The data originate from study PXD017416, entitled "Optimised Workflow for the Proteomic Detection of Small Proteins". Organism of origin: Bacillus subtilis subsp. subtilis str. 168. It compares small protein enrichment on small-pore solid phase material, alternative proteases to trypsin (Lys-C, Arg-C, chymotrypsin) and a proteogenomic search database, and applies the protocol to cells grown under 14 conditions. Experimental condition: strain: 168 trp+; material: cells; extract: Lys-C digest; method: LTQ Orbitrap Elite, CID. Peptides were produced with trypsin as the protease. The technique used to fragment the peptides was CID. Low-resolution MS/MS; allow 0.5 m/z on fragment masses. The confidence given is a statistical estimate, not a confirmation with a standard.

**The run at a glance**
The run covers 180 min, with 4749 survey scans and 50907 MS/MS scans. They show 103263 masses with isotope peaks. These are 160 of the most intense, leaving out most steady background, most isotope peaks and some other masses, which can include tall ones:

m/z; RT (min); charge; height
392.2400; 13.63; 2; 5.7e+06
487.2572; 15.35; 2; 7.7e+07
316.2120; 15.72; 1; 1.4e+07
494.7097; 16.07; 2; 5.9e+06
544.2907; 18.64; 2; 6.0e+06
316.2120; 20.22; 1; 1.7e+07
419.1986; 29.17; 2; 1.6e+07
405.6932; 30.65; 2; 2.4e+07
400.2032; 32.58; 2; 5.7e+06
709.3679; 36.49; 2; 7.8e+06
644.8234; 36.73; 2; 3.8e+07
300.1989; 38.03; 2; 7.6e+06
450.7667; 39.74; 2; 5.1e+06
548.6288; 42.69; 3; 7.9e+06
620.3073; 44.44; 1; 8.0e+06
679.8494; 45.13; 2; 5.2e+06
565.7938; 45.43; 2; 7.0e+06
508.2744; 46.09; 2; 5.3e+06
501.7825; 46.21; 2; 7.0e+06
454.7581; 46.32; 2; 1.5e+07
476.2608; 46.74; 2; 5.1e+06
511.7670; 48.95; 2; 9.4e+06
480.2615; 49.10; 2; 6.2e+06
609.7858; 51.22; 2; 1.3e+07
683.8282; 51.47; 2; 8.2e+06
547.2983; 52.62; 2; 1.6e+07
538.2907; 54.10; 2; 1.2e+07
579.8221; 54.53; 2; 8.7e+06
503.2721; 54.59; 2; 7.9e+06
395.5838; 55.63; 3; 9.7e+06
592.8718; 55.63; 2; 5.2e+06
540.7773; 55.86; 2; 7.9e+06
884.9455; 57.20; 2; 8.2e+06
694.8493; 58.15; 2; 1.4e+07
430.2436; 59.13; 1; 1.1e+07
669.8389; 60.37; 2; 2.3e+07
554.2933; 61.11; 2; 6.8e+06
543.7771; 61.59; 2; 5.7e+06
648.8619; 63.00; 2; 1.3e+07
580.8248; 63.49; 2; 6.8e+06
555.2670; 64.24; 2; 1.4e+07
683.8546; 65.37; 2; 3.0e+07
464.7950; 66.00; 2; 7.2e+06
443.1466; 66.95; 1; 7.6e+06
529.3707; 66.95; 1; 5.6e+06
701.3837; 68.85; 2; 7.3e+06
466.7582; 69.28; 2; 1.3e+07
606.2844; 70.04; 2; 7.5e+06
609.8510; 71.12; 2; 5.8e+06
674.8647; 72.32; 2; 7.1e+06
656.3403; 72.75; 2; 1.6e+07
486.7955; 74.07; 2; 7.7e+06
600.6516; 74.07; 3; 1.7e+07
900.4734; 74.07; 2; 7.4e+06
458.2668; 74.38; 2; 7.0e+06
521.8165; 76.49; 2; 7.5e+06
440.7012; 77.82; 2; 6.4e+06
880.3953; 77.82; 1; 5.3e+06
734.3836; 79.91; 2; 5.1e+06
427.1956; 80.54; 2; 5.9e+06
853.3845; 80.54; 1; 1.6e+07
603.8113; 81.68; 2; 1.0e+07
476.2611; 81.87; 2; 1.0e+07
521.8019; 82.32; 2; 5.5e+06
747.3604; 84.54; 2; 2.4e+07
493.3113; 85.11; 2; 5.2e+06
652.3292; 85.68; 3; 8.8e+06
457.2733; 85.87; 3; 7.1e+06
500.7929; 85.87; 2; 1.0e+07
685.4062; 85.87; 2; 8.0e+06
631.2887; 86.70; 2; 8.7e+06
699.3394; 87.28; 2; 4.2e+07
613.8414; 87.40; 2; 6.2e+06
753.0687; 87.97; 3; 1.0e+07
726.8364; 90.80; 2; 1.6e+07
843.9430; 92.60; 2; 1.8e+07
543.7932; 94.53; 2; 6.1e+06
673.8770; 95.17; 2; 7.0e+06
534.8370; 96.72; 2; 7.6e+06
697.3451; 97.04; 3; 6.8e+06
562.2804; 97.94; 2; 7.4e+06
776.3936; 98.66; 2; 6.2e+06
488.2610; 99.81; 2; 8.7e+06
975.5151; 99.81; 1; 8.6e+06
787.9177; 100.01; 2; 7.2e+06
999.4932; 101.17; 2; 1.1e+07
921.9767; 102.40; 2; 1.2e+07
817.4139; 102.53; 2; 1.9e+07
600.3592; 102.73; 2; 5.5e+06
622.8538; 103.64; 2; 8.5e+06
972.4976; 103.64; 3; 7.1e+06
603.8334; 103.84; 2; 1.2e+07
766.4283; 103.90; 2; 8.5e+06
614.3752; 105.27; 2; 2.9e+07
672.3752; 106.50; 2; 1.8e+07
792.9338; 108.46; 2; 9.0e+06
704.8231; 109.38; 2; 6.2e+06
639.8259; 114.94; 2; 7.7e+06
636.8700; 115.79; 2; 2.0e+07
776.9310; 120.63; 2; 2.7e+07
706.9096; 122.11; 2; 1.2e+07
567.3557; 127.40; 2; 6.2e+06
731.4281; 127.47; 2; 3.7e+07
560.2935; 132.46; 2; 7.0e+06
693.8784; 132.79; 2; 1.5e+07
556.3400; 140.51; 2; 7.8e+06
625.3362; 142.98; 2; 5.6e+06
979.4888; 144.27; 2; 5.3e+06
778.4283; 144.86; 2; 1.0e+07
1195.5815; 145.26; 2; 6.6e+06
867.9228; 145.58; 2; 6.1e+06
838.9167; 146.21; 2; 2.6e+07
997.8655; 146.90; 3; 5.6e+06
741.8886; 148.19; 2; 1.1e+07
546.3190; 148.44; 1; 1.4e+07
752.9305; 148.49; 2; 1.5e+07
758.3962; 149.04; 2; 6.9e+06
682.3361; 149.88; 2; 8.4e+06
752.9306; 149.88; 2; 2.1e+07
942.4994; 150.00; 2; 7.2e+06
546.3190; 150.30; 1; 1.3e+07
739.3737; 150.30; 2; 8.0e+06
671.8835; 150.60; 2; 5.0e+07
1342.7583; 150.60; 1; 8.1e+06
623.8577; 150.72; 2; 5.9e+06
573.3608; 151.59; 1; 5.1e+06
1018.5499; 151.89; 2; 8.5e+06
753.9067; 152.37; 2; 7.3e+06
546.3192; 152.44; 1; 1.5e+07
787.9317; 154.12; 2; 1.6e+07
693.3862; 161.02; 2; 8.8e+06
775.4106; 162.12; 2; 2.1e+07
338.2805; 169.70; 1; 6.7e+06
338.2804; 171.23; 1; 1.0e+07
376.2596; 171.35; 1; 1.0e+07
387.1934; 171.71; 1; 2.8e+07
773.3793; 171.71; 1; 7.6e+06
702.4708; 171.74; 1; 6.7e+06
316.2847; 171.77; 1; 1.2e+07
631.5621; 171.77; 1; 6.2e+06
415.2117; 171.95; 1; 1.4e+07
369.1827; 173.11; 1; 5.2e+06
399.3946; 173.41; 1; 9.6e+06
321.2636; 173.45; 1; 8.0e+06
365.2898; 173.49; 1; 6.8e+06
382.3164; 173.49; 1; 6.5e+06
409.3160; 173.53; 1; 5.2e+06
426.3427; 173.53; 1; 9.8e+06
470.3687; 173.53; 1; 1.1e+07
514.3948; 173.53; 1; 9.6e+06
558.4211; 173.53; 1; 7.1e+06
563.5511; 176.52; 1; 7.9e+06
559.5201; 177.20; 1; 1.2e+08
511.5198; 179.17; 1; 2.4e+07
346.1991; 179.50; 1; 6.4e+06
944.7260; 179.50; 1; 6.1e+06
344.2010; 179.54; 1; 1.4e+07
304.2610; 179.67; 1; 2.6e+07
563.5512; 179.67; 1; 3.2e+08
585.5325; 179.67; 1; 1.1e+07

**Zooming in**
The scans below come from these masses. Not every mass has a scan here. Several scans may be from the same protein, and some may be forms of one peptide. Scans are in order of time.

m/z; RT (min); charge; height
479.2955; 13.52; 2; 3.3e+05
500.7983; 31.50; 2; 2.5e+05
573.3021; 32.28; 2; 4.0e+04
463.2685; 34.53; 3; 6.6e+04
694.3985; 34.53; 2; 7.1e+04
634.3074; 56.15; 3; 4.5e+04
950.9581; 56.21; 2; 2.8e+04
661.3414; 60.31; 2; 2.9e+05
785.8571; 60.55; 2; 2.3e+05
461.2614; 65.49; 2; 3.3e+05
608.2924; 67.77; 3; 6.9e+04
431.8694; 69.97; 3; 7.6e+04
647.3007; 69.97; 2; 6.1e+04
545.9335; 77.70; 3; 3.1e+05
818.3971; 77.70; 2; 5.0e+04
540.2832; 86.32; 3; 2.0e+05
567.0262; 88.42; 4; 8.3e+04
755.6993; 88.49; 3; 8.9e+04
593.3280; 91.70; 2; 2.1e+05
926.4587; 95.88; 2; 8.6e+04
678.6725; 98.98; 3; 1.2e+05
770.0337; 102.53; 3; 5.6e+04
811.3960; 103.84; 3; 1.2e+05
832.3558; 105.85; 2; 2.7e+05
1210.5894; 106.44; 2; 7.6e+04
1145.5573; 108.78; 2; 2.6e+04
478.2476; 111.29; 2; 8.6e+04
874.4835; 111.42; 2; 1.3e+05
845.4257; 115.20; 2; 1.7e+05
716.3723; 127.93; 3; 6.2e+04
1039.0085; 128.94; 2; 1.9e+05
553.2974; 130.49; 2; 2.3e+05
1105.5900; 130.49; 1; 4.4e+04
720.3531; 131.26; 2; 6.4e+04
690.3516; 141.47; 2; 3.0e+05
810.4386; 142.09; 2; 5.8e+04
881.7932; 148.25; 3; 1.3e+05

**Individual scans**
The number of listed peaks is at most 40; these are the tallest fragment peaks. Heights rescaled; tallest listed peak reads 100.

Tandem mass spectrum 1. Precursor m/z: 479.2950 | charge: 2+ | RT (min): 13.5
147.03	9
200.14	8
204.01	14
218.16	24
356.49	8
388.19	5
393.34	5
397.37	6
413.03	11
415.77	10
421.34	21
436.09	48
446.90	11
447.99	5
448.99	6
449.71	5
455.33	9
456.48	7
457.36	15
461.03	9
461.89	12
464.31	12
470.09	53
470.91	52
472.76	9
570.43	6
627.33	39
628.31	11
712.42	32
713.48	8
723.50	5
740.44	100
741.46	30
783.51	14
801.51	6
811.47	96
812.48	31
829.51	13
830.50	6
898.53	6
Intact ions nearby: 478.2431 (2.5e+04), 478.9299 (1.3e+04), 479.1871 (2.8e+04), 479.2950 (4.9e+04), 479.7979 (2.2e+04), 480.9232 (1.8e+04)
Shortlist: {"RQVVSGIAK": "99%"}
From: Methionine--tRNA ligase (metG, P37465)
Peak assignments: {"147.03": "y1", "218.16": "y2", "388.19": "y4", "801.51": "y8", "570.43": "b5", "627.33": "b6", "740.44": "b7", "811.47": "b8", "200.14": "y2-18", "457.36": "y5-18", "723.50": "b7-17", "455.33": "a4", "783.51": "y8-18 or a8", "470.09": "parent-18^2+", "628.31": "b6 isotope", "741.46": "b7 isotope", "812.48": "b8 isotope"}

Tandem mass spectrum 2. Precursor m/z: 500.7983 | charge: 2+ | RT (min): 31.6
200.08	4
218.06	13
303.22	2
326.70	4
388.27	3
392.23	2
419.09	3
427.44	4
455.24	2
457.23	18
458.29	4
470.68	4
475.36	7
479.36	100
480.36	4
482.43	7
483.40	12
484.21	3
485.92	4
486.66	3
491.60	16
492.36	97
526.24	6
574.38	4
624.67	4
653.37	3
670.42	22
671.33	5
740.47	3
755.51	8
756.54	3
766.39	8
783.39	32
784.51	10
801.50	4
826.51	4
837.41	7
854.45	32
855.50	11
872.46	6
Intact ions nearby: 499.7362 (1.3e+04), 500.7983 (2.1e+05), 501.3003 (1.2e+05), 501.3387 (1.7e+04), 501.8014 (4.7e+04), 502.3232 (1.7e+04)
Against scan 1, this peptide measures about 43.01 Da heavier. The peaks in common include scan 1's y2, y4 and y8. Moved by the same mass: scan 1's b6 to 670.42, b7 to 783.39, b8 to 854.45.
Shortlist: {"(carb)-RQVVSGIAK": "85%"}
From: Methionine--tRNA ligase (metG, P37465)
Peak assignments: {"218.06": "y2", "388.27": "y4", "475.36": "y5", "574.38": "y6", "801.50": "y8", "526.24": "b4", "670.42": "b6", "783.39": "b7", "854.45": "b8", "457.23": "y5-18", "653.37": "b6-17", "766.39": "b7-17", "837.41": "b8-17", "826.51": "a8", "491.60": "parent-18^2+", "671.33": "b6 isotope", "784.51": "b7 isotope", "855.50": "b8 isotope"}

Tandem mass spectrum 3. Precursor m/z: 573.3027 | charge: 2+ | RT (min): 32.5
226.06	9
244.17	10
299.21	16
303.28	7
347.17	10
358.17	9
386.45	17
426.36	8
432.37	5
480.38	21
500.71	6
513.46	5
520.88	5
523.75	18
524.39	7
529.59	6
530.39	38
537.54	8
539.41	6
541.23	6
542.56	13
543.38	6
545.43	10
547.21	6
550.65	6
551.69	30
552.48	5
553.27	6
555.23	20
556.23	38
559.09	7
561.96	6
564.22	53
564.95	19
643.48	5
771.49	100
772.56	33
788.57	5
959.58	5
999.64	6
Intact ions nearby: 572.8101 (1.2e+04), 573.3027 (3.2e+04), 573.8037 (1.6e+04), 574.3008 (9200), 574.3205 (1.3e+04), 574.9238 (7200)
Shortlist: {"VSGMPEIERK": "99%"}
From: Probable butyrate kinase (buk, P54532)
Peak assignments: {"303.28": "y2", "432.37": "y3", "545.43": "y4", "771.49": "y6", "386.45": "y6^2+", "959.58": "y8", "480.38": "y8^2+", "523.75": "y9^2+", "244.17": "b3", "999.64": "b9", "226.06": "b3-18", "358.17": "b4-17", "347.17": "a4", "564.22": "parent-18^2+", "772.56": "y6 isotope"}

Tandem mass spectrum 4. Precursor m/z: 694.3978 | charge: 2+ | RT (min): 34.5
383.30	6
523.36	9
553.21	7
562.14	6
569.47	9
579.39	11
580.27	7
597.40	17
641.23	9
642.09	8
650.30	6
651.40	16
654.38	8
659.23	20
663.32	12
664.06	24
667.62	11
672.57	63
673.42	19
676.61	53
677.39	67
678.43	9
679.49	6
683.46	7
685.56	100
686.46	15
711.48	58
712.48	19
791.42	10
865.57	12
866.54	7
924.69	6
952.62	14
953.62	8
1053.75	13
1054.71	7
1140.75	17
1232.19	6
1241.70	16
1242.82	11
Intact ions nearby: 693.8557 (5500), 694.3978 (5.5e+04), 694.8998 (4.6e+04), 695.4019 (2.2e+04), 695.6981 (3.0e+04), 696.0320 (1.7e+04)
Shortlist: {"RILTINPGSTSTK": "99%"}
From: Probable butyrate kinase (buk, P54532)
Peak assignments: {"523.36": "y5", "677.39": "y7", "791.42": "y8", "383.30": "b3", "597.40": "b5", "711.48": "b6", "865.57": "b8", "952.62": "b9", "1053.75": "b10", "1140.75": "b11", "1241.70": "b12", "579.39": "b5-18", "569.47": "a5", "683.46": "a6", "924.69": "a9", "685.56": "parent-18^2+", "678.43": "y7 isotope", "712.48": "b6 isotope", "866.54": "b8 isotope", "953.62": "b9 isotope", "1054.71": "b10 isotope", "1242.82": "b12 isotope"}

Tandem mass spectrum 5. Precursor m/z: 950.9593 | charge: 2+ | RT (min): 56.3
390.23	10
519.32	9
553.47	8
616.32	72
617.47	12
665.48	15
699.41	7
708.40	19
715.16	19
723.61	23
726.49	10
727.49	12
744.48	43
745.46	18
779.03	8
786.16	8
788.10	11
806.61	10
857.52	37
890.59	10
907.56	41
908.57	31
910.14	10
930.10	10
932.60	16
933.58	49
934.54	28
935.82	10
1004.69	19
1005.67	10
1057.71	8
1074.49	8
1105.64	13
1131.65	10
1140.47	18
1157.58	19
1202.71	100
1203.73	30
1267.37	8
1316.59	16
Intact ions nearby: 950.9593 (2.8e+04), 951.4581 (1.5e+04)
Shortlist: {"YYEENPTFIQPESRK": "99%"}
From: Methionine--tRNA ligase (metG, P37465)
Peak assignments: {"390.23": "y3", "519.32": "y4", "616.32": "y5", "744.48": "y6", "857.52": "y7", "1004.69": "y8", "1105.64": "y9", "553.47": "y9^2+", "1202.71": "y10", "723.61": "y12^2+", "788.10": "y13^2+", "699.41": "b5", "1157.58": "b9", "726.49": "y6-18", "727.49": "y6-17", "1140.47": "b9-17", "617.47": "y5 isotope", "745.46": "y6 isotope", "1005.67": "y8 isotope", "1203.73": "y10 isotope"}

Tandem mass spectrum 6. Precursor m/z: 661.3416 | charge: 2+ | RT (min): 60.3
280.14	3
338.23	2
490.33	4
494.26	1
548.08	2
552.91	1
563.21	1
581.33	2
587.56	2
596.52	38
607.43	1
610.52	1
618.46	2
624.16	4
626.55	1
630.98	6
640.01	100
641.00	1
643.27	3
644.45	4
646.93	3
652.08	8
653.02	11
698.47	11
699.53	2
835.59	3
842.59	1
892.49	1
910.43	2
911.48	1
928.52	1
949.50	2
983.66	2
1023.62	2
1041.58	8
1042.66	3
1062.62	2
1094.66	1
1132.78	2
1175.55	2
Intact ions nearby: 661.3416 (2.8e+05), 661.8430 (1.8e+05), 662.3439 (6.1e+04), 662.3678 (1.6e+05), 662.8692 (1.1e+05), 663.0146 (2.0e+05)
Shortlist: {"(carb)-SPDSGHPVELIK": "80%"}
From: Methionine--tRNA ligase (metG, P37465), if the peptide is right
Peak assignments: {"698.47": "y6", "835.59": "y7", "490.33": "y9^2+", "548.08": "y10^2+", "596.52": "y11^2+", "624.16": "b6", "949.50": "b9", "1175.55": "b11", "652.08": "parent-18^2+", "699.53": "y6 isotope"}

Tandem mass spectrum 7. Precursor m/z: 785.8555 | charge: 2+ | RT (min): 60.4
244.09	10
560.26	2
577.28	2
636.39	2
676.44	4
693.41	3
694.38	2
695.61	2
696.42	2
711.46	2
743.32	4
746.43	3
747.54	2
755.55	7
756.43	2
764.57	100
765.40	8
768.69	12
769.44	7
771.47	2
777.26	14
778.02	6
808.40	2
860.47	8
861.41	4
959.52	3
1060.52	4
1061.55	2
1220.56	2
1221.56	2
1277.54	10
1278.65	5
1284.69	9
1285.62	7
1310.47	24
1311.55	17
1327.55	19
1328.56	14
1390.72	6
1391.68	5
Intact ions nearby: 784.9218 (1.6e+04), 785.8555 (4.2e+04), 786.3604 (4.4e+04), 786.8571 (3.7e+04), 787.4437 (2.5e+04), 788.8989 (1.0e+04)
Shortlist: {"(carb)-HLGC(cam)TVNWNSDPK": "90%"}
From: Menaquinol:cytochrome c reductase iron-sulfur subunit (qcrA, P46911)
Peak assignments: {"244.09": "y2", "560.26": "y5", "746.43": "y6", "860.47": "y7", "959.52": "y8", "1060.52": "y9", "1220.56": "y10", "1277.54": "y11", "1390.72": "y12", "711.46": "b6", "1327.55": "b11", "693.41": "b6-18", "808.40": "b7-17", "1310.47": "b11-17", "747.54": "y6 isotope", "861.41": "y7 isotope", "1061.55": "y9 isotope", "1221.56": "y10 isotope", "1278.65": "y11 isotope", "1311.55": "b11-17 isotope", "1328.56": "b11 isotope", "1391.68": "y12 isotope"}

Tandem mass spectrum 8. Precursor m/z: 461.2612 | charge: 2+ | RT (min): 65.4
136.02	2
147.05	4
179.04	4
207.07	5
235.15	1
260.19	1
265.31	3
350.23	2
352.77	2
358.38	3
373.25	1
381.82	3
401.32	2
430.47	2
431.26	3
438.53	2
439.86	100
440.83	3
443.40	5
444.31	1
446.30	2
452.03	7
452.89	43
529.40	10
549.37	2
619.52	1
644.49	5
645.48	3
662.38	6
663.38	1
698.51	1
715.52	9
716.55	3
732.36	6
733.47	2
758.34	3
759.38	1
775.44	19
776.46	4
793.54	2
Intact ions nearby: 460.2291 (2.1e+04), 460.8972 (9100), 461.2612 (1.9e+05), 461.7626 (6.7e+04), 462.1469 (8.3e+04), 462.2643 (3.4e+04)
Shortlist: {"(carb)-YADRLLK": "90%"}
From: Methionine--tRNA ligase (metG, P37465)
Peak assignments: {"147.05": "y1", "529.40": "y4", "265.31": "y4^2+", "644.49": "y5", "715.52": "y6", "358.38": "y6^2+", "207.07": "b1", "549.37": "b4", "662.38": "b5", "775.44": "b6", "758.34": "b6-17", "179.04": "a1", "663.38": "b5 isotope", "716.55": "y6 isotope", "759.38": "b6-17 isotope", "776.46": "b6 isotope"}

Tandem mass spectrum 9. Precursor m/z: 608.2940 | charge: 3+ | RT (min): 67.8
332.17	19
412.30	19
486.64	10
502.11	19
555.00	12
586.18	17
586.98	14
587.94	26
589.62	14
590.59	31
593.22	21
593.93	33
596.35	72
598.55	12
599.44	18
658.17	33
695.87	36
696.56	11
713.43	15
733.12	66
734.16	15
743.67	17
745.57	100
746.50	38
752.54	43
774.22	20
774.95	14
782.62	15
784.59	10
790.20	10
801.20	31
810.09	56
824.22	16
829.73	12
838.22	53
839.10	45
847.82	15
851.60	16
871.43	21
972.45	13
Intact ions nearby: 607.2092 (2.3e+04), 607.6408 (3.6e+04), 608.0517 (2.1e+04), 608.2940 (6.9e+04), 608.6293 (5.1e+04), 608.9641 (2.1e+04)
Shortlist: {"GFDVRYLTGTDEHGQK": "99%"}
From: Methionine--tRNA ligase (metG, P37465)
Peak assignments: {"332.17": "y3", "598.55": "y5", "713.43": "y6", "871.43": "y8", "972.45": "y9", "486.64": "y9^2+", "752.54": "y13^2+", "502.11": "y13^3+", "810.09": "y14^2+", "589.62": "y15^3+", "851.60": "b7", "774.95": "b14^2+"}

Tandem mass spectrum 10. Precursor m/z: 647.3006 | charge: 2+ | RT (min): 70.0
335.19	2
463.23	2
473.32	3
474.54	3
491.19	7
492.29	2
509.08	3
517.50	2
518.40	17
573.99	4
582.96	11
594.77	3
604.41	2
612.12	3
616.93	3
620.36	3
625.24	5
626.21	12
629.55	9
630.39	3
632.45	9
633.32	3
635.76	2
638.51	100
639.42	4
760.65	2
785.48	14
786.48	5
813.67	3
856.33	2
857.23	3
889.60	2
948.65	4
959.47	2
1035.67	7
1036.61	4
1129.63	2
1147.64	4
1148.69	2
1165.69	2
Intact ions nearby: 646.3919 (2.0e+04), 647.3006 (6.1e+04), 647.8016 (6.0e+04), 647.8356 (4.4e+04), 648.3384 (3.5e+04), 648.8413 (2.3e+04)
Shortlist: {"EESYFFRMGK": "99%"}
From: Methionine--tRNA ligase (metG, P37465)
Peak assignments: {"948.65": "y7", "1035.67": "y8", "518.40": "y8^2+", "582.96": "y9^2+", "959.47": "b7", "473.32": "y4-18", "491.19": "b4-18", "1129.63": "b9-18", "785.48": "y6 or b6-18", "492.29": "b4-18 isotope", "1036.61": "y8 isotope"}

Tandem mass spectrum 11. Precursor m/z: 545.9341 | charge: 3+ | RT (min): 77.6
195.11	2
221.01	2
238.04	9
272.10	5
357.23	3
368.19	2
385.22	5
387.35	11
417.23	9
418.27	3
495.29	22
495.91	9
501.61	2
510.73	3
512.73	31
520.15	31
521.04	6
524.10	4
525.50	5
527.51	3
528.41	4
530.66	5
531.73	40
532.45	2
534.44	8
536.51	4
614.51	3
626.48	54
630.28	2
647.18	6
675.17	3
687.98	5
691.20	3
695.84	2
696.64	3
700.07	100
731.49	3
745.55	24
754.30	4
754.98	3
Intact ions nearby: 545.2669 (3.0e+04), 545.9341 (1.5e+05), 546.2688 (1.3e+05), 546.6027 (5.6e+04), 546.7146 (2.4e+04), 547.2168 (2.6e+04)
Shortlist: {"(carb)-GHFFDSETEVRIR": "85%"}
From: Oligosaccharides import ATP-binding protein MsmX (msmX, P94360)
Peak assignments: {"387.35": "y6^2+", "495.29": "y8^2+", "626.48": "y10^2+", "700.07": "y11^2+", "512.73": "y12^3+", "238.04": "b2", "385.22": "b3", "647.18": "b5", "731.49": "b12^2+"}

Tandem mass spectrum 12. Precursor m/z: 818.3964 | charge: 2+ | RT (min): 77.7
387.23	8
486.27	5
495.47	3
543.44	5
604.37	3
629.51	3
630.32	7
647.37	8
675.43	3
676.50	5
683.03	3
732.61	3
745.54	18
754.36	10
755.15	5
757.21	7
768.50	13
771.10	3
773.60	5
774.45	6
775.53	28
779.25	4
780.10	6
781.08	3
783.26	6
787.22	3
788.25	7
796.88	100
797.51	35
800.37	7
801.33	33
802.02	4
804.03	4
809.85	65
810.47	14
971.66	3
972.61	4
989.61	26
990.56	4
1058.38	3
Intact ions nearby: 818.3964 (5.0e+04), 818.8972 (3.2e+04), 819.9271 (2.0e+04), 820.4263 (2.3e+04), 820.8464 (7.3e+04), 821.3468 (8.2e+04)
Shortlist: {"(carb)-GHFFDSETEVRIR": "40%"}
From: Oligosaccharides import ATP-binding protein MsmX (msmX, P94360), if the peptide is right
Peak assignments: {"543.44": "y4", "773.60": "y6", "989.61": "y8", "495.47": "y8^2+", "768.50": "y12^2+", "647.37": "b5", "971.66": "y8-18", "972.61": "y8-17", "809.85": "parent-18^2+", "990.56": "y8 isotope"}

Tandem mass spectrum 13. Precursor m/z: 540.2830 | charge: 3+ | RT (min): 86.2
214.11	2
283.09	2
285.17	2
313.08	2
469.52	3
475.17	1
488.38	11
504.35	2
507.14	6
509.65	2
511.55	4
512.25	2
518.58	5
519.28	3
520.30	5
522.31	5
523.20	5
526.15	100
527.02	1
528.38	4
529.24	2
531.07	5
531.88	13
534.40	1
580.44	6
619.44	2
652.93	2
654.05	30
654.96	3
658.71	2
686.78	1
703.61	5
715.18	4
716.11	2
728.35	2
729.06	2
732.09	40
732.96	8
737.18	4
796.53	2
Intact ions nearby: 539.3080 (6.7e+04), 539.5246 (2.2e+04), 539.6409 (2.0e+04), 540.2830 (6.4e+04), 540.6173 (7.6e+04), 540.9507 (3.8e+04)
Shortlist: {"(carb)-IGVFHNERSIFEK": "85%"}
From: Probable butyrate kinase (buk, P54532)
Peak assignments: {"580.44": "y9^2+", "654.05": "y10^2+", "703.61": "y11^2+", "732.09": "y12^2+", "488.38": "y12^3+", "214.11": "b2", "519.28": "y4-17"}

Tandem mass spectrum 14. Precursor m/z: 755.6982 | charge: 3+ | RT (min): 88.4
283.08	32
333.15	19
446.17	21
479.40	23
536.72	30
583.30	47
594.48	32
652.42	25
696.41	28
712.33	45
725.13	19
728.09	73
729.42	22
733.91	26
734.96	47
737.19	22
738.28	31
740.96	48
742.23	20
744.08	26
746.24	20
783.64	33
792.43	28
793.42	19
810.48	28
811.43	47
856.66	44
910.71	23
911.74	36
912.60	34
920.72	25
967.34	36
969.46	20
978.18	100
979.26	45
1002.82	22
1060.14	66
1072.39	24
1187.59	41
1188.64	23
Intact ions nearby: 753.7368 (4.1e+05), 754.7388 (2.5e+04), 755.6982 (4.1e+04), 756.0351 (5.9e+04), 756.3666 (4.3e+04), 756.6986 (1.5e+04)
Shortlist: {"FYDQKEPAVDDFNLHIADK": "99%"}
From: Oligosaccharides import ATP-binding protein MsmX (msmX, P94360)
Peak assignments: {"333.15": "y3", "446.17": "y4", "583.30": "y5", "696.41": "y6", "810.48": "y7", "479.40": "y8^2+", "536.72": "y9^2+", "1187.59": "y10", "594.48": "y10^2+", "728.09": "y13^2+", "856.66": "y15^2+", "920.72": "y16^2+", "978.18": "y17^2+", "652.42": "y17^3+", "811.43": "b6", "910.71": "b15^2+", "967.34": "b16^2+", "1002.82": "b17^2+", "1060.14": "b18^2+", "283.08": "a2", "792.43": "y14^2+ or y7-18", "969.46": "y17-17^2+ or y17-18^2+", "1188.64": "y10 isotope"}

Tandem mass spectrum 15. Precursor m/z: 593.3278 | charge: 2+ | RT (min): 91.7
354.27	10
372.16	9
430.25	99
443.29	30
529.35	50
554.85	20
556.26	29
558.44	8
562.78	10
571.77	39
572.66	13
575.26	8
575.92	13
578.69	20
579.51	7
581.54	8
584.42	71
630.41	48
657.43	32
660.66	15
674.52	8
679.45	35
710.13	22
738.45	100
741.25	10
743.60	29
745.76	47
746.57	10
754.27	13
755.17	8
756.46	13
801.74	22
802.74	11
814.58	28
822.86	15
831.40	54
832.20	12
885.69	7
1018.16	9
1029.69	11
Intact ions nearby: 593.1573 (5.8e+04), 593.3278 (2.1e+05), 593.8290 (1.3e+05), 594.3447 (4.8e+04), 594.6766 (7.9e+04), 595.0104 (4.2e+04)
Shortlist: {"(carb)-IGSAALTVPEGK": "85%"}
From: Oligosaccharides import ATP-binding protein MsmX (msmX, P94360)
Peak assignments: {"430.25": "y4", "529.35": "y5", "630.41": "y6", "743.60": "y7", "814.58": "y8", "885.69": "y9", "1029.69": "y11", "372.16": "b4", "443.29": "b5", "556.26": "b6", "657.43": "b7", "756.46": "b8", "354.27": "b4-18", "738.45": "b8-18", "584.42": "parent-18^2+"}

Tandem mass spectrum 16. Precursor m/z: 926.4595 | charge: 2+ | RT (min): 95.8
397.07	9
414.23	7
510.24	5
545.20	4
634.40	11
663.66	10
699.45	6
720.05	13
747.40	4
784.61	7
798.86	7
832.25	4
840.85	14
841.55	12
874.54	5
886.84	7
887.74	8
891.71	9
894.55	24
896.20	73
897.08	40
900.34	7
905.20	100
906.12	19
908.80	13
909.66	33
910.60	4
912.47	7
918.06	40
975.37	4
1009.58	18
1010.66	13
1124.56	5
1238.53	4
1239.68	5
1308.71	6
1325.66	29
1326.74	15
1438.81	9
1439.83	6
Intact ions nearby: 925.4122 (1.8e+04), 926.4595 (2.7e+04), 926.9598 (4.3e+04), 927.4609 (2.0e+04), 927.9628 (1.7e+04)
Shortlist: {"(carb)-QLEISNDDFIRTTEK": "85%"}
From: Methionine--tRNA ligase (metG, P37465)
Peak assignments: {"634.40": "y5", "747.40": "y6", "894.55": "y7", "1009.58": "y8", "1124.56": "y9", "1238.53": "y10", "1325.66": "y11", "663.66": "y11^2+", "1438.81": "y12", "720.05": "y12^2+", "784.61": "y13^2+", "840.85": "y14^2+", "414.23": "b3", "1308.71": "y11-17", "397.07": "b3-17", "510.24": "b4-17", "1010.66": "y8 isotope", "1326.74": "y11 isotope", "1439.83": "y12 isotope"}

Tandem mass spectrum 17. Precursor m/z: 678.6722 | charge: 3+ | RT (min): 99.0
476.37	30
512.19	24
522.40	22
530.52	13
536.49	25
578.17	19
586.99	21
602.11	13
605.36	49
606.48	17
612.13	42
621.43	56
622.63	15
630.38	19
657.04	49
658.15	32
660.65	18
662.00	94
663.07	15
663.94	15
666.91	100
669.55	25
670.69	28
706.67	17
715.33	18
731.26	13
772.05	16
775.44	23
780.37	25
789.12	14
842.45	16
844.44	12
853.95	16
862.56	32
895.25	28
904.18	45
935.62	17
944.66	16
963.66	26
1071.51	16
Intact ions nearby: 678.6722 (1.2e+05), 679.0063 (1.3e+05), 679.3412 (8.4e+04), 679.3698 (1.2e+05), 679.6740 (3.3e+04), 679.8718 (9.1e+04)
Shortlist: {"GAVTEFDHTLTSVAEETVK": "99%"}
From: Methionine--tRNA ligase (metG, P37465)
Peak assignments: {"476.37": "y4", "775.44": "y7", "862.56": "y8", "963.66": "y9", "789.12": "y14^2+", "904.18": "y16^2+", "1071.51": "b10", "536.49": "b10^2+", "586.99": "b11^2+", "630.38": "b12^2+", "621.43": "b12-18^2+", "935.62": "b18-18^2+", "605.36": "y5 or b6", "715.33": "b14^2+ or y13^2+", "895.25": "b17^2+ or y16-18^2+", "944.66": "b18^2+ or y17-18^2+"}

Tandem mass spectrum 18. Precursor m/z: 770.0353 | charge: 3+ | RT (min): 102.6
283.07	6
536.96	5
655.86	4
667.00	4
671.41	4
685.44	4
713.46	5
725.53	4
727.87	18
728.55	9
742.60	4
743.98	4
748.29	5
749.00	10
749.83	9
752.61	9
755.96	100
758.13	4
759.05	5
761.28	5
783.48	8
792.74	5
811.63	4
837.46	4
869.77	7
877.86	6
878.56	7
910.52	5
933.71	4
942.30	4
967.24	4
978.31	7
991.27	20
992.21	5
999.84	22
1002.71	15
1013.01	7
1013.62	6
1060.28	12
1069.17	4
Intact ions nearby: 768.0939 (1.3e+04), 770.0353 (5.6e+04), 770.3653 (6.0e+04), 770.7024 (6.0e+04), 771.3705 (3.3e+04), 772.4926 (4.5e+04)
Shortlist: no peptide assigned

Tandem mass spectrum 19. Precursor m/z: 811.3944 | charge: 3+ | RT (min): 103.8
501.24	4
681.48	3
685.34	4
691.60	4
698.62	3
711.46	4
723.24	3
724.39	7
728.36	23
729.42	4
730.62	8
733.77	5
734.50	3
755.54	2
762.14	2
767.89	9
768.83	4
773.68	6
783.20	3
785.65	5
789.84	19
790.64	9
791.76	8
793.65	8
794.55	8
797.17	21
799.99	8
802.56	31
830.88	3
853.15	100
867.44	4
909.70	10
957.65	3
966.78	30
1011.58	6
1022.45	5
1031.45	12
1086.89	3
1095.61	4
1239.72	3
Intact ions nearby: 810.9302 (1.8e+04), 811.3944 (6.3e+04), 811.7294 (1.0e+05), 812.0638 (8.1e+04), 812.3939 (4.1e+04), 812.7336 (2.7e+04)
Shortlist: {"(carb)-AEQENITPQEYVDRAAADIQK": "35%"}
From: Methionine--tRNA ligase (metG, P37465), if the peptide is right
Peak assignments: {"802.56": "y14^2+", "853.15": "y15^2+", "909.70": "y16^2+", "966.78": "y17^2+", "1031.45": "y18^2+", "730.62": "y19^3+", "501.24": "b4", "728.36": "b6", "729.42": "b6 isotope"}

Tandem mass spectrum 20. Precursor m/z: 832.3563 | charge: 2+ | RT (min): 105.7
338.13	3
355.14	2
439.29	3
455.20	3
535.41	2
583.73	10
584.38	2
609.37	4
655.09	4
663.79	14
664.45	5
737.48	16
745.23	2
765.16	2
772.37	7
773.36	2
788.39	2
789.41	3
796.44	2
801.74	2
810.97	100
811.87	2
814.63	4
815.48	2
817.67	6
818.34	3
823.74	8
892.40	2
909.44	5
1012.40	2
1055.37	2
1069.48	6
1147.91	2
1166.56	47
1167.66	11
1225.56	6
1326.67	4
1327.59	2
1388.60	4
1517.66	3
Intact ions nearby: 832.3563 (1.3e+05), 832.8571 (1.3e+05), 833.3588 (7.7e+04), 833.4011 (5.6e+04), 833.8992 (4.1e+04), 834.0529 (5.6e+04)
Shortlist: {"(carb)-FFC(cam)PC(cam)HYGLYEK": "85%"}
From: Menaquinol:cytochrome c reductase iron-sulfur subunit (qcrA, P46911)
Peak assignments: {"439.29": "y3", "609.37": "y5", "772.37": "y6", "909.44": "y7", "455.20": "y7^2+", "1069.48": "y8", "1166.56": "y9", "583.73": "y9^2+", "1326.67": "y10", "663.79": "y10^2+", "737.48": "y11^2+", "338.13": "b2", "892.40": "b6", "1055.37": "b7", "1225.56": "b9", "1388.60": "b10", "1517.66": "b11", "773.36": "y6 isotope", "1167.66": "y9 isotope", "1327.59": "y10 isotope"}

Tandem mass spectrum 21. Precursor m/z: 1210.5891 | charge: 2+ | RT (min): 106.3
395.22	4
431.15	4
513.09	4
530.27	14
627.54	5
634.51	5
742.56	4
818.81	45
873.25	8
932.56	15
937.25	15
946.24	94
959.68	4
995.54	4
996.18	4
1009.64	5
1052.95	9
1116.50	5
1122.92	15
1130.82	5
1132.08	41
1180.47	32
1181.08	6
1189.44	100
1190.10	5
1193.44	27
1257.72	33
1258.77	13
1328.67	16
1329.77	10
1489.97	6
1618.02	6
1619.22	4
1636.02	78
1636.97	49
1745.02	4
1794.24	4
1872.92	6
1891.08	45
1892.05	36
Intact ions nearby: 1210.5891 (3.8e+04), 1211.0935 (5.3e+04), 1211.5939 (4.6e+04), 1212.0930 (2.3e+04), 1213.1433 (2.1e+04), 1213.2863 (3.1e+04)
Shortlist: {"(carb)-DGTNVPGTPPLAPLDHYEQEVK": "30%"}
From: Menaquinol:cytochrome c reductase iron-sulfur subunit (qcrA, P46911), if the peptide is right
Peak assignments: {"932.56": "y7", "1257.72": "y10", "1328.67": "y11", "1636.02": "y14", "818.81": "y14^2+", "1891.08": "y17", "946.24": "y17^2+", "995.54": "y18^2+", "1052.95": "y19^2+", "431.15": "b4", "530.27": "b5", "627.54": "b6", "959.68": "b18^2+", "1618.02": "y14-18", "1872.92": "y17-18", "937.25": "y17-18^2+", "1122.92": "y21-18^2+", "1258.77": "y10 isotope", "1329.77": "y11 isotope", "1619.22": "y14-18 isotope", "1636.97": "y14 isotope", "1892.05": "y17 isotope"}

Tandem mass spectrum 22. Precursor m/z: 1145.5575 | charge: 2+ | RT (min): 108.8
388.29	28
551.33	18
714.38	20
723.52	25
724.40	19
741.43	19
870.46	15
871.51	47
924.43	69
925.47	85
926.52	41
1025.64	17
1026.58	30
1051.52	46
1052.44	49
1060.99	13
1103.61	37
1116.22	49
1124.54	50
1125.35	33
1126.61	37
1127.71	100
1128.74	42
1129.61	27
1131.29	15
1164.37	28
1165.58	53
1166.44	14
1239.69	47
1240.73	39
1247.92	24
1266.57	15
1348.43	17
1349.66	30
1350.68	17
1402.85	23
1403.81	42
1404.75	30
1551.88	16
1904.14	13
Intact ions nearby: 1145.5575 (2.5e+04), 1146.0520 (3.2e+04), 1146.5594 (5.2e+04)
Shortlist: {"(cam)-PQENNTFYITTPIYYPSGK": "60%"}
From: Methionine--tRNA ligase (metG, P37465), if the peptide is right
Peak assignments: {"388.29": "y4", "551.33": "y5", "714.38": "y6", "924.43": "y8", "1025.64": "y9", "1126.61": "y10", "1239.69": "y11", "1402.85": "y12", "741.43": "b6", "1051.52": "b8", "870.46": "b7-18", "1349.66": "b11-17", "1240.73": "y11 isotope", "1350.68": "b11-17 isotope"}

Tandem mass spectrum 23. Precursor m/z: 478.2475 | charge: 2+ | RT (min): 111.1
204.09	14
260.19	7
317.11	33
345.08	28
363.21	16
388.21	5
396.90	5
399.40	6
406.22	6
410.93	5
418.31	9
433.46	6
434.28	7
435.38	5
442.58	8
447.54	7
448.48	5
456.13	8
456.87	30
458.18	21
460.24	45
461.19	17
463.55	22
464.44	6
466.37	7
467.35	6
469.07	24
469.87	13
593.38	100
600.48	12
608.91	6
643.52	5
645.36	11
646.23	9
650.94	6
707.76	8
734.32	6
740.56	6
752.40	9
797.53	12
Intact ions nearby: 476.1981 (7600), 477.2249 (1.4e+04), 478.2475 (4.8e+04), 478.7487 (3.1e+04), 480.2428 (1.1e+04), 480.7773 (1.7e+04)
Shortlist: {"(carb)-DGFLYLGK": "80%"}
From: Menaquinol:cytochrome c reductase iron-sulfur subunit (qcrA, P46911), if the peptide is right
Peak assignments: {"204.09": "y2", "317.11": "y3", "593.38": "y5", "740.56": "y6", "797.53": "y7", "399.40": "y7^2+", "363.21": "b3", "752.40": "b6", "345.08": "b3-18", "458.18": "b4-18", "734.32": "b6-18", "469.07": "parent-18^2+"}

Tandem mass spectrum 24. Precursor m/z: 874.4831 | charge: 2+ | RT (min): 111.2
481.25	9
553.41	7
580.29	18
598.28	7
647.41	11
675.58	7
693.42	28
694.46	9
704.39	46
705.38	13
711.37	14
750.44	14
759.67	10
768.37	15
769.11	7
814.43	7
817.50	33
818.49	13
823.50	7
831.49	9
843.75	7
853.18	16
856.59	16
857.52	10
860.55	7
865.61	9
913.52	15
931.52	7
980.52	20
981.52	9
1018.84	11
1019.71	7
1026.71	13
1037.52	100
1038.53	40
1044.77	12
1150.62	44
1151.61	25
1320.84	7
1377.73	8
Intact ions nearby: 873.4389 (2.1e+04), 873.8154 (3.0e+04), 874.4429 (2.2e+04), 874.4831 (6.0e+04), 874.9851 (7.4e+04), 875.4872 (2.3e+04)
Shortlist: {"LVGTGGLLGYLGTNDAVK": "90%"}
From: Probable butyrate kinase (buk, P54532)
Peak assignments: {"647.41": "y6", "704.39": "y7", "817.50": "y8", "980.52": "y9", "1037.52": "y10", "1150.62": "y11", "1320.84": "y13", "1377.73": "y14", "598.28": "b7", "711.37": "b8", "931.52": "b10", "580.29": "b7-18", "693.42": "b8-18", "750.44": "b9-18", "913.52": "b10-18", "1026.71": "b11-18", "768.37": "b9 or y16^2+", "865.61": "parent-18^2+", "694.46": "b8-18 isotope", "705.38": "y7 isotope", "818.49": "y8 isotope", "981.52": "y9 isotope", "1038.53": "y10 isotope", "1151.61": "y11 isotope"}

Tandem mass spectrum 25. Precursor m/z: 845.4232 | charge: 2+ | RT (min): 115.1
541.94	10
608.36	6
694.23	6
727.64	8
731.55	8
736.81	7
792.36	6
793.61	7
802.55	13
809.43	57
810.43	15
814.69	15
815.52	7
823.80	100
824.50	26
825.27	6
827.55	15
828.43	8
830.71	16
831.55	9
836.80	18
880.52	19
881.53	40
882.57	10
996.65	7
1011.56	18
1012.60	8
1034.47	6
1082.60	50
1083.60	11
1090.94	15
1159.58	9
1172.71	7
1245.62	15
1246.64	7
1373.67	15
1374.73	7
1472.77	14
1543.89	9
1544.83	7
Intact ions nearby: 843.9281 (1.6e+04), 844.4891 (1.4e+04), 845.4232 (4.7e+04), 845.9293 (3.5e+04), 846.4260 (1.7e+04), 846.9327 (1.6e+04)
Shortlist: {"(carb)-ARFIYDAMAYQVAK": "75%"}
From: Probable butyrate kinase (buk, P54532), if the peptide is right
Peak assignments: {"608.36": "y5", "881.53": "y8", "996.65": "y9", "1159.58": "y10", "809.43": "b6", "880.52": "b7", "1011.56": "b8", "1082.60": "b9", "541.94": "b9^2+", "1245.62": "b10", "1373.67": "b11", "1472.77": "b12", "1543.89": "b13", "792.36": "b6-17", "836.80": "parent-18^2+", "882.57": "y8 isotope", "1012.60": "b8 isotope", "1083.60": "b9 isotope", "1246.64": "b10 isotope", "1374.73": "b11 isotope", "1544.83": "b13 isotope"}

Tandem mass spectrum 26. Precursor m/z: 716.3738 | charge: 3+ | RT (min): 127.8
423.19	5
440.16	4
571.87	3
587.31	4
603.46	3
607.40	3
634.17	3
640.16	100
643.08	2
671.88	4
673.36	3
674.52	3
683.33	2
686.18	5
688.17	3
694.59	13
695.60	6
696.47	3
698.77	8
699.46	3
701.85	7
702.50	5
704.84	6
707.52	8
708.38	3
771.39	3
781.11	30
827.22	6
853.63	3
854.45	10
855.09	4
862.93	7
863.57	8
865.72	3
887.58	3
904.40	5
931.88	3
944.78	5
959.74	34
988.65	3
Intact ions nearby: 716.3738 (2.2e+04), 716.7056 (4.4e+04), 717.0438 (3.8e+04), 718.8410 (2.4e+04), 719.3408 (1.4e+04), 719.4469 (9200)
Shortlist: {"(carb)-GEPLFPRLEAEEEIAYIK": "20%", "(carb)-GEPLFPRIEAEEEIAYIK": "20%"}
The I/L forms fit the peaks equally well.
From: Methionine--tRNA ligase (metG, P37465), if the peptide is right
Peak assignments under the best match: {"423.19": "y3", "607.40": "y5", "781.11": "y13^2+", "959.74": "y16^2+", "640.16": "y16^3+", "440.16": "b4", "587.31": "b5", "862.93": "b15^2+"}

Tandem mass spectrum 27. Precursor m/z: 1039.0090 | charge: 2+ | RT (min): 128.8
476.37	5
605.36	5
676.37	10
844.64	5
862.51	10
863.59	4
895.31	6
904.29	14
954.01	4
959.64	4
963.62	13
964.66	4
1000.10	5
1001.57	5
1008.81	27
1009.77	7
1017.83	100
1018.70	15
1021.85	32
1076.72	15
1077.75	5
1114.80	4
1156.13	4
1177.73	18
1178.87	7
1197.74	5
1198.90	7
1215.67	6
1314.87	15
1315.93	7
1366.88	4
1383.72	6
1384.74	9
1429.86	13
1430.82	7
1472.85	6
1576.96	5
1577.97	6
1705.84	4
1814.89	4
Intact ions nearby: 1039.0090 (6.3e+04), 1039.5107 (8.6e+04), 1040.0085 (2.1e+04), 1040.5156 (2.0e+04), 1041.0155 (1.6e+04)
Against scan 17, the neutral mass is about 43.01 Da heavier. The peaks in common include that scan's y4, y8, y9 and y16^2+. Moved by the same mass: that scan's b10 to 1114.80.
Shortlist: {"(carb)-GAVTEFDHTLTSVAEETVK": "75%"}
From: Methionine--tRNA ligase (metG, P37465), if the peptide is right
Peak assignments: {"476.37": "y4", "605.36": "y5", "676.37": "y6", "862.51": "y8", "963.62": "y9", "1076.72": "y10", "1177.73": "y11", "1314.87": "y12", "1429.86": "y13", "1576.96": "y14", "1705.84": "y15", "904.29": "y16^2+", "1001.57": "b9", "1114.80": "b10", "1215.67": "b11", "1472.85": "b14", "1197.74": "b11-18", "1383.72": "b13-18", "1384.74": "b13-17", "1814.89": "b17-17", "863.59": "y8 isotope", "964.66": "y9 isotope", "1077.75": "y10 isotope", "1178.87": "y11 isotope", "1315.93": "y12 isotope", "1430.82": "y13 isotope", "1577.97": "y14 isotope"}

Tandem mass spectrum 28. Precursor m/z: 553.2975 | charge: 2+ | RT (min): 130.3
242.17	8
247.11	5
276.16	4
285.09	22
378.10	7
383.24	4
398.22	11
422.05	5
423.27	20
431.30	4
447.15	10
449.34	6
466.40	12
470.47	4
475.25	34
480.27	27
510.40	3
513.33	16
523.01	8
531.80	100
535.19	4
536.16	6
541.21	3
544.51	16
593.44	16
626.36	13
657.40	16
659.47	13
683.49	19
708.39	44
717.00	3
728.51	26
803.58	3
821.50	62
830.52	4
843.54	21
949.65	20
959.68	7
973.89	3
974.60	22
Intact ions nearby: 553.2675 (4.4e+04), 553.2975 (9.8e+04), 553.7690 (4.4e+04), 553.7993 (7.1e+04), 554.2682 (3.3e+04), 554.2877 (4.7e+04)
Shortlist: {"(carb)-LQLDLGFEK": "90%"}
From: Methionine--tRNA ligase (metG, P37465)
Peak assignments: {"276.16": "y2", "423.27": "y3", "480.27": "y4", "593.44": "y5", "708.39": "y6", "821.50": "y7", "949.65": "y8", "475.25": "y8^2+", "285.09": "b2", "398.22": "b3", "513.33": "b4", "626.36": "b5", "683.49": "b6", "830.52": "b7", "959.68": "b8", "803.58": "y7-18", "466.40": "y8-18^2+", "544.51": "parent-18^2+"}

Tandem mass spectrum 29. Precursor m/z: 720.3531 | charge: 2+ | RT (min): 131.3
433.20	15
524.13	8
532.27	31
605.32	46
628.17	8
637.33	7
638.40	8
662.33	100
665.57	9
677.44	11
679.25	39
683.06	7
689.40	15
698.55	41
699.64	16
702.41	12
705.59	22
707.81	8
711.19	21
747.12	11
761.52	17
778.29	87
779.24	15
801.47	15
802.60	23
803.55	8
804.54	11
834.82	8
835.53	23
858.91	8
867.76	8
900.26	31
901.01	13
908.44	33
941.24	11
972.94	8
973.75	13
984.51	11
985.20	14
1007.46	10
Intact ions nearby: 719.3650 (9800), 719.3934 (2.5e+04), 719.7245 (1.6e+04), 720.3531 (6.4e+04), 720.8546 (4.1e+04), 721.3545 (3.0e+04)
Shortlist: {"(carb)-EFIVFVGPSGC(cam)GK": "40%"}
From: Oligosaccharides import ATP-binding protein MsmX (msmX, P94360), if the peptide is right
Peak assignments: {"605.32": "y6", "662.33": "y7", "761.52": "y8", "908.44": "y9", "1007.46": "y10", "433.20": "b3", "532.27": "b4", "679.25": "b5", "778.29": "b6", "835.53": "b7", "779.24": "b6 isotope"}

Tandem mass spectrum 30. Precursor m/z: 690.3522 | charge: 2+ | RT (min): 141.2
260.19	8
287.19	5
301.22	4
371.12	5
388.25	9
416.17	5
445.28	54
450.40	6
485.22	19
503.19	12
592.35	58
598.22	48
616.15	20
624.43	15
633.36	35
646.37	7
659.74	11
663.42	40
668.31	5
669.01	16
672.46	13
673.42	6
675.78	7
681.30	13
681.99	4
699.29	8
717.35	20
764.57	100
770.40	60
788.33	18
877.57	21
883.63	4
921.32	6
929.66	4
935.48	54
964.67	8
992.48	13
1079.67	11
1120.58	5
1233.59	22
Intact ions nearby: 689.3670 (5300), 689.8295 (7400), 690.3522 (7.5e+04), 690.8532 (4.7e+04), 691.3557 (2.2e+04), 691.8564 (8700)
Shortlist: {"(carb)-AWDSITAFGQLK": "90%"}
From: Methionine--tRNA ligase (metG, P37465)
Peak assignments: {"260.19": "y2", "388.25": "y3", "445.28": "y4", "592.35": "y5", "663.42": "y6", "764.57": "y7", "877.57": "y8", "964.67": "y9", "1079.67": "y10", "633.36": "y11^2+", "301.22": "b2", "416.17": "b3", "503.19": "b4", "616.15": "b5", "717.35": "b6", "788.33": "b7", "935.48": "b8", "992.48": "b9", "1120.58": "b10", "1233.59": "b11", "371.12": "y3-17", "646.37": "y6-17", "624.43": "y11-18^2+", "485.22": "b4-18", "598.22": "b5-18", "699.29": "b6-18", "770.40": "b7-18", "681.30": "parent-18^2+"}

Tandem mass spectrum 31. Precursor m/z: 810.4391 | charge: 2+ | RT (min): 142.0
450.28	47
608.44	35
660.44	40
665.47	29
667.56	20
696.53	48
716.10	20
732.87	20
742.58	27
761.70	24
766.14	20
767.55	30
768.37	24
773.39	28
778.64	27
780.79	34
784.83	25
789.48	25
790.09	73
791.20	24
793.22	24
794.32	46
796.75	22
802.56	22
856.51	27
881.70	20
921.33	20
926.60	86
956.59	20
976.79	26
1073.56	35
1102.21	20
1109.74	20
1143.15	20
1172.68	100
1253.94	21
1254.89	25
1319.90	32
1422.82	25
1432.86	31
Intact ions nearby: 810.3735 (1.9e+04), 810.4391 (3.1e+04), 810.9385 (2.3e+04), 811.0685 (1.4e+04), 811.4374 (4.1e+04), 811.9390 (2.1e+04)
Shortlist: unknown

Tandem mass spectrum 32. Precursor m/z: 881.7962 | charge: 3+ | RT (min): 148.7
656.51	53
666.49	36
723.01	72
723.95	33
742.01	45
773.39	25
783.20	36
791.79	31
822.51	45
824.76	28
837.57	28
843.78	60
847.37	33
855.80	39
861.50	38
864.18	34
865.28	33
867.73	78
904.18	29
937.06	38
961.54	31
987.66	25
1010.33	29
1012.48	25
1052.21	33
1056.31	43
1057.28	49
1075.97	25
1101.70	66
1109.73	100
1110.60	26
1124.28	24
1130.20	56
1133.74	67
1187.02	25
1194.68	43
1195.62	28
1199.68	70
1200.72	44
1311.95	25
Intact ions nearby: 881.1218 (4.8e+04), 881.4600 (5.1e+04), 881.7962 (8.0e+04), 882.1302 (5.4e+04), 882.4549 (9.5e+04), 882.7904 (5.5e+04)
Shortlist: {"(carb)-EVIFGIRPEDIHDELIVVESYK": "80%"}
From: Oligosaccharides import ATP-binding protein MsmX (msmX, P94360), if the peptide is right
Peak assignments: {"837.57": "y7", "1194.68": "y10", "666.49": "y11^2+", "723.01": "y12^2+", "1130.20": "y19^2+", "1187.02": "y20^2+", "791.79": "y20^3+", "824.76": "y21^3+", "1199.68": "b10", "783.20": "b13^2+", "847.37": "b14^2+", "904.18": "b15^2+", "1010.33": "b17^2+", "1124.28": "b19^2+", "1195.62": "y10 isotope", "1200.72": "b10 isotope"}

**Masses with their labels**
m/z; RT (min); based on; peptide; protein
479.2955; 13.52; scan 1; RQVVSGIAK; metG
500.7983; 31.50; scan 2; (carb)-RQVVSGIAK; metG
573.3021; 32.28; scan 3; VSGMPEIERK; buk
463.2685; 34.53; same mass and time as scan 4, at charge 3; RILTINPGSTSTK; buk
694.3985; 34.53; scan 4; RILTINPGSTSTK; buk
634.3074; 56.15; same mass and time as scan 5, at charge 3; YYEENPTFIQPESRK; metG
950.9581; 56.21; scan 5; YYEENPTFIQPESRK; metG
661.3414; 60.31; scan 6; (carb)-SPDSGHPVELIK (uncertain); metG, if the peptide is right
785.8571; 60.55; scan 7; (carb)-HLGC(cam)TVNWNSDPK; qcrA
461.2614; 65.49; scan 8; (carb)-YADRLLK; metG
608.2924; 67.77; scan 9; GFDVRYLTGTDEHGQK; metG
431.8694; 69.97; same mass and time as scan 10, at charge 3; EESYFFRMGK; metG
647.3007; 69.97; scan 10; EESYFFRMGK; metG
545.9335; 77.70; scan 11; (carb)-GHFFDSETEVRIR; msmX
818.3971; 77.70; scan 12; (carb)-GHFFDSETEVRIR (only a guess); msmX, if the peptide is right
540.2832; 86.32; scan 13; (carb)-IGVFHNERSIFEK; buk
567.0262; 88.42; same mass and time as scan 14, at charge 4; FYDQKEPAVDDFNLHIADK; msmX
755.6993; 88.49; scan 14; FYDQKEPAVDDFNLHIADK; msmX
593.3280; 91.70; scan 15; (carb)-IGSAALTVPEGK; msmX
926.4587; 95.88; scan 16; (carb)-QLEISNDDFIRTTEK; metG
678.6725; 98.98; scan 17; GAVTEFDHTLTSVAEETVK; metG
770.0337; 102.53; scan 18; unknown; -
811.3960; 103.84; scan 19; (carb)-AEQENITPQEYVDRAAADIQK (only a guess); metG, if the peptide is right
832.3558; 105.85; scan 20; (carb)-FFC(cam)PC(cam)HYGLYEK; qcrA
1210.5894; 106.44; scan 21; (carb)-DGTNVPGTPPLAPLDHYEQEVK (only a guess); qcrA, if the peptide is right
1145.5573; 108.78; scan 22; (cam)-PQENNTFYITTPIYYPSGK (uncertain); metG, if the peptide is right
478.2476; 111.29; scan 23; (carb)-DGFLYLGK (uncertain); qcrA, if the peptide is right
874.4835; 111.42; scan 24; LVGTGGLLGYLGTNDAVK; buk
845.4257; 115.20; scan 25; (carb)-ARFIYDAMAYQVAK (uncertain); buk, if the peptide is right
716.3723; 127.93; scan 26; (carb)-GEPLFPRLEAEEEIAYIK (only a guess); metG, if the peptide is right
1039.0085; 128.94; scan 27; (carb)-GAVTEFDHTLTSVAEETVK (uncertain); metG, if the peptide is right
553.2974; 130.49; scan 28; (carb)-LQLDLGFEK; metG
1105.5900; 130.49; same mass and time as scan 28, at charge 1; (carb)-LQLDLGFEK; metG
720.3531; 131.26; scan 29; (carb)-EFIVFVGPSGC(cam)GK (only a guess); msmX, if the peptide is right
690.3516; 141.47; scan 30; (carb)-AWDSITAFGQLK; metG
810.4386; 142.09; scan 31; unknown; -
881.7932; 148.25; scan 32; (carb)-EVIFGIRPEDIHDELIVVESYK (uncertain); msmX, if the peptide is right

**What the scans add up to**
- Scans 1, 2, 5, 8, 9, 10, 16, 17, 28 and 30: 9 peptides of Methionine--tRNA ligase (metG, P37465). These scans cover residues 43-58, 87-101, 170-201, 391-409, 498-509 and 590-607 of its 664 residues. Scans 6, 19, 22, 26 and 27 may belong here too.
- Scans 3, 4, 13 and 24: 4 peptides of Probable butyrate kinase (buk, P54532). These scans cover residues 9-34, 147-156 and 247-264 of its 363 residues. Scan 25 may belong here too.
- Scans 7 and 20: 2 peptides of Menaquinol:cytochrome c reductase iron-sulfur subunit (qcrA, P46911). These scans cover residues 102-114 and 119-130 of its 167 residues. Scans 21 and 23 may belong here too.
- Scans 11, 14 and 15: 3 peptides of Oligosaccharides import ATP-binding protein MsmX (msmX, P94360). These scans cover residues 12-30, 254-265 and 353-365 of its 365 residues. Scans 12, 29 and 32 may belong here too.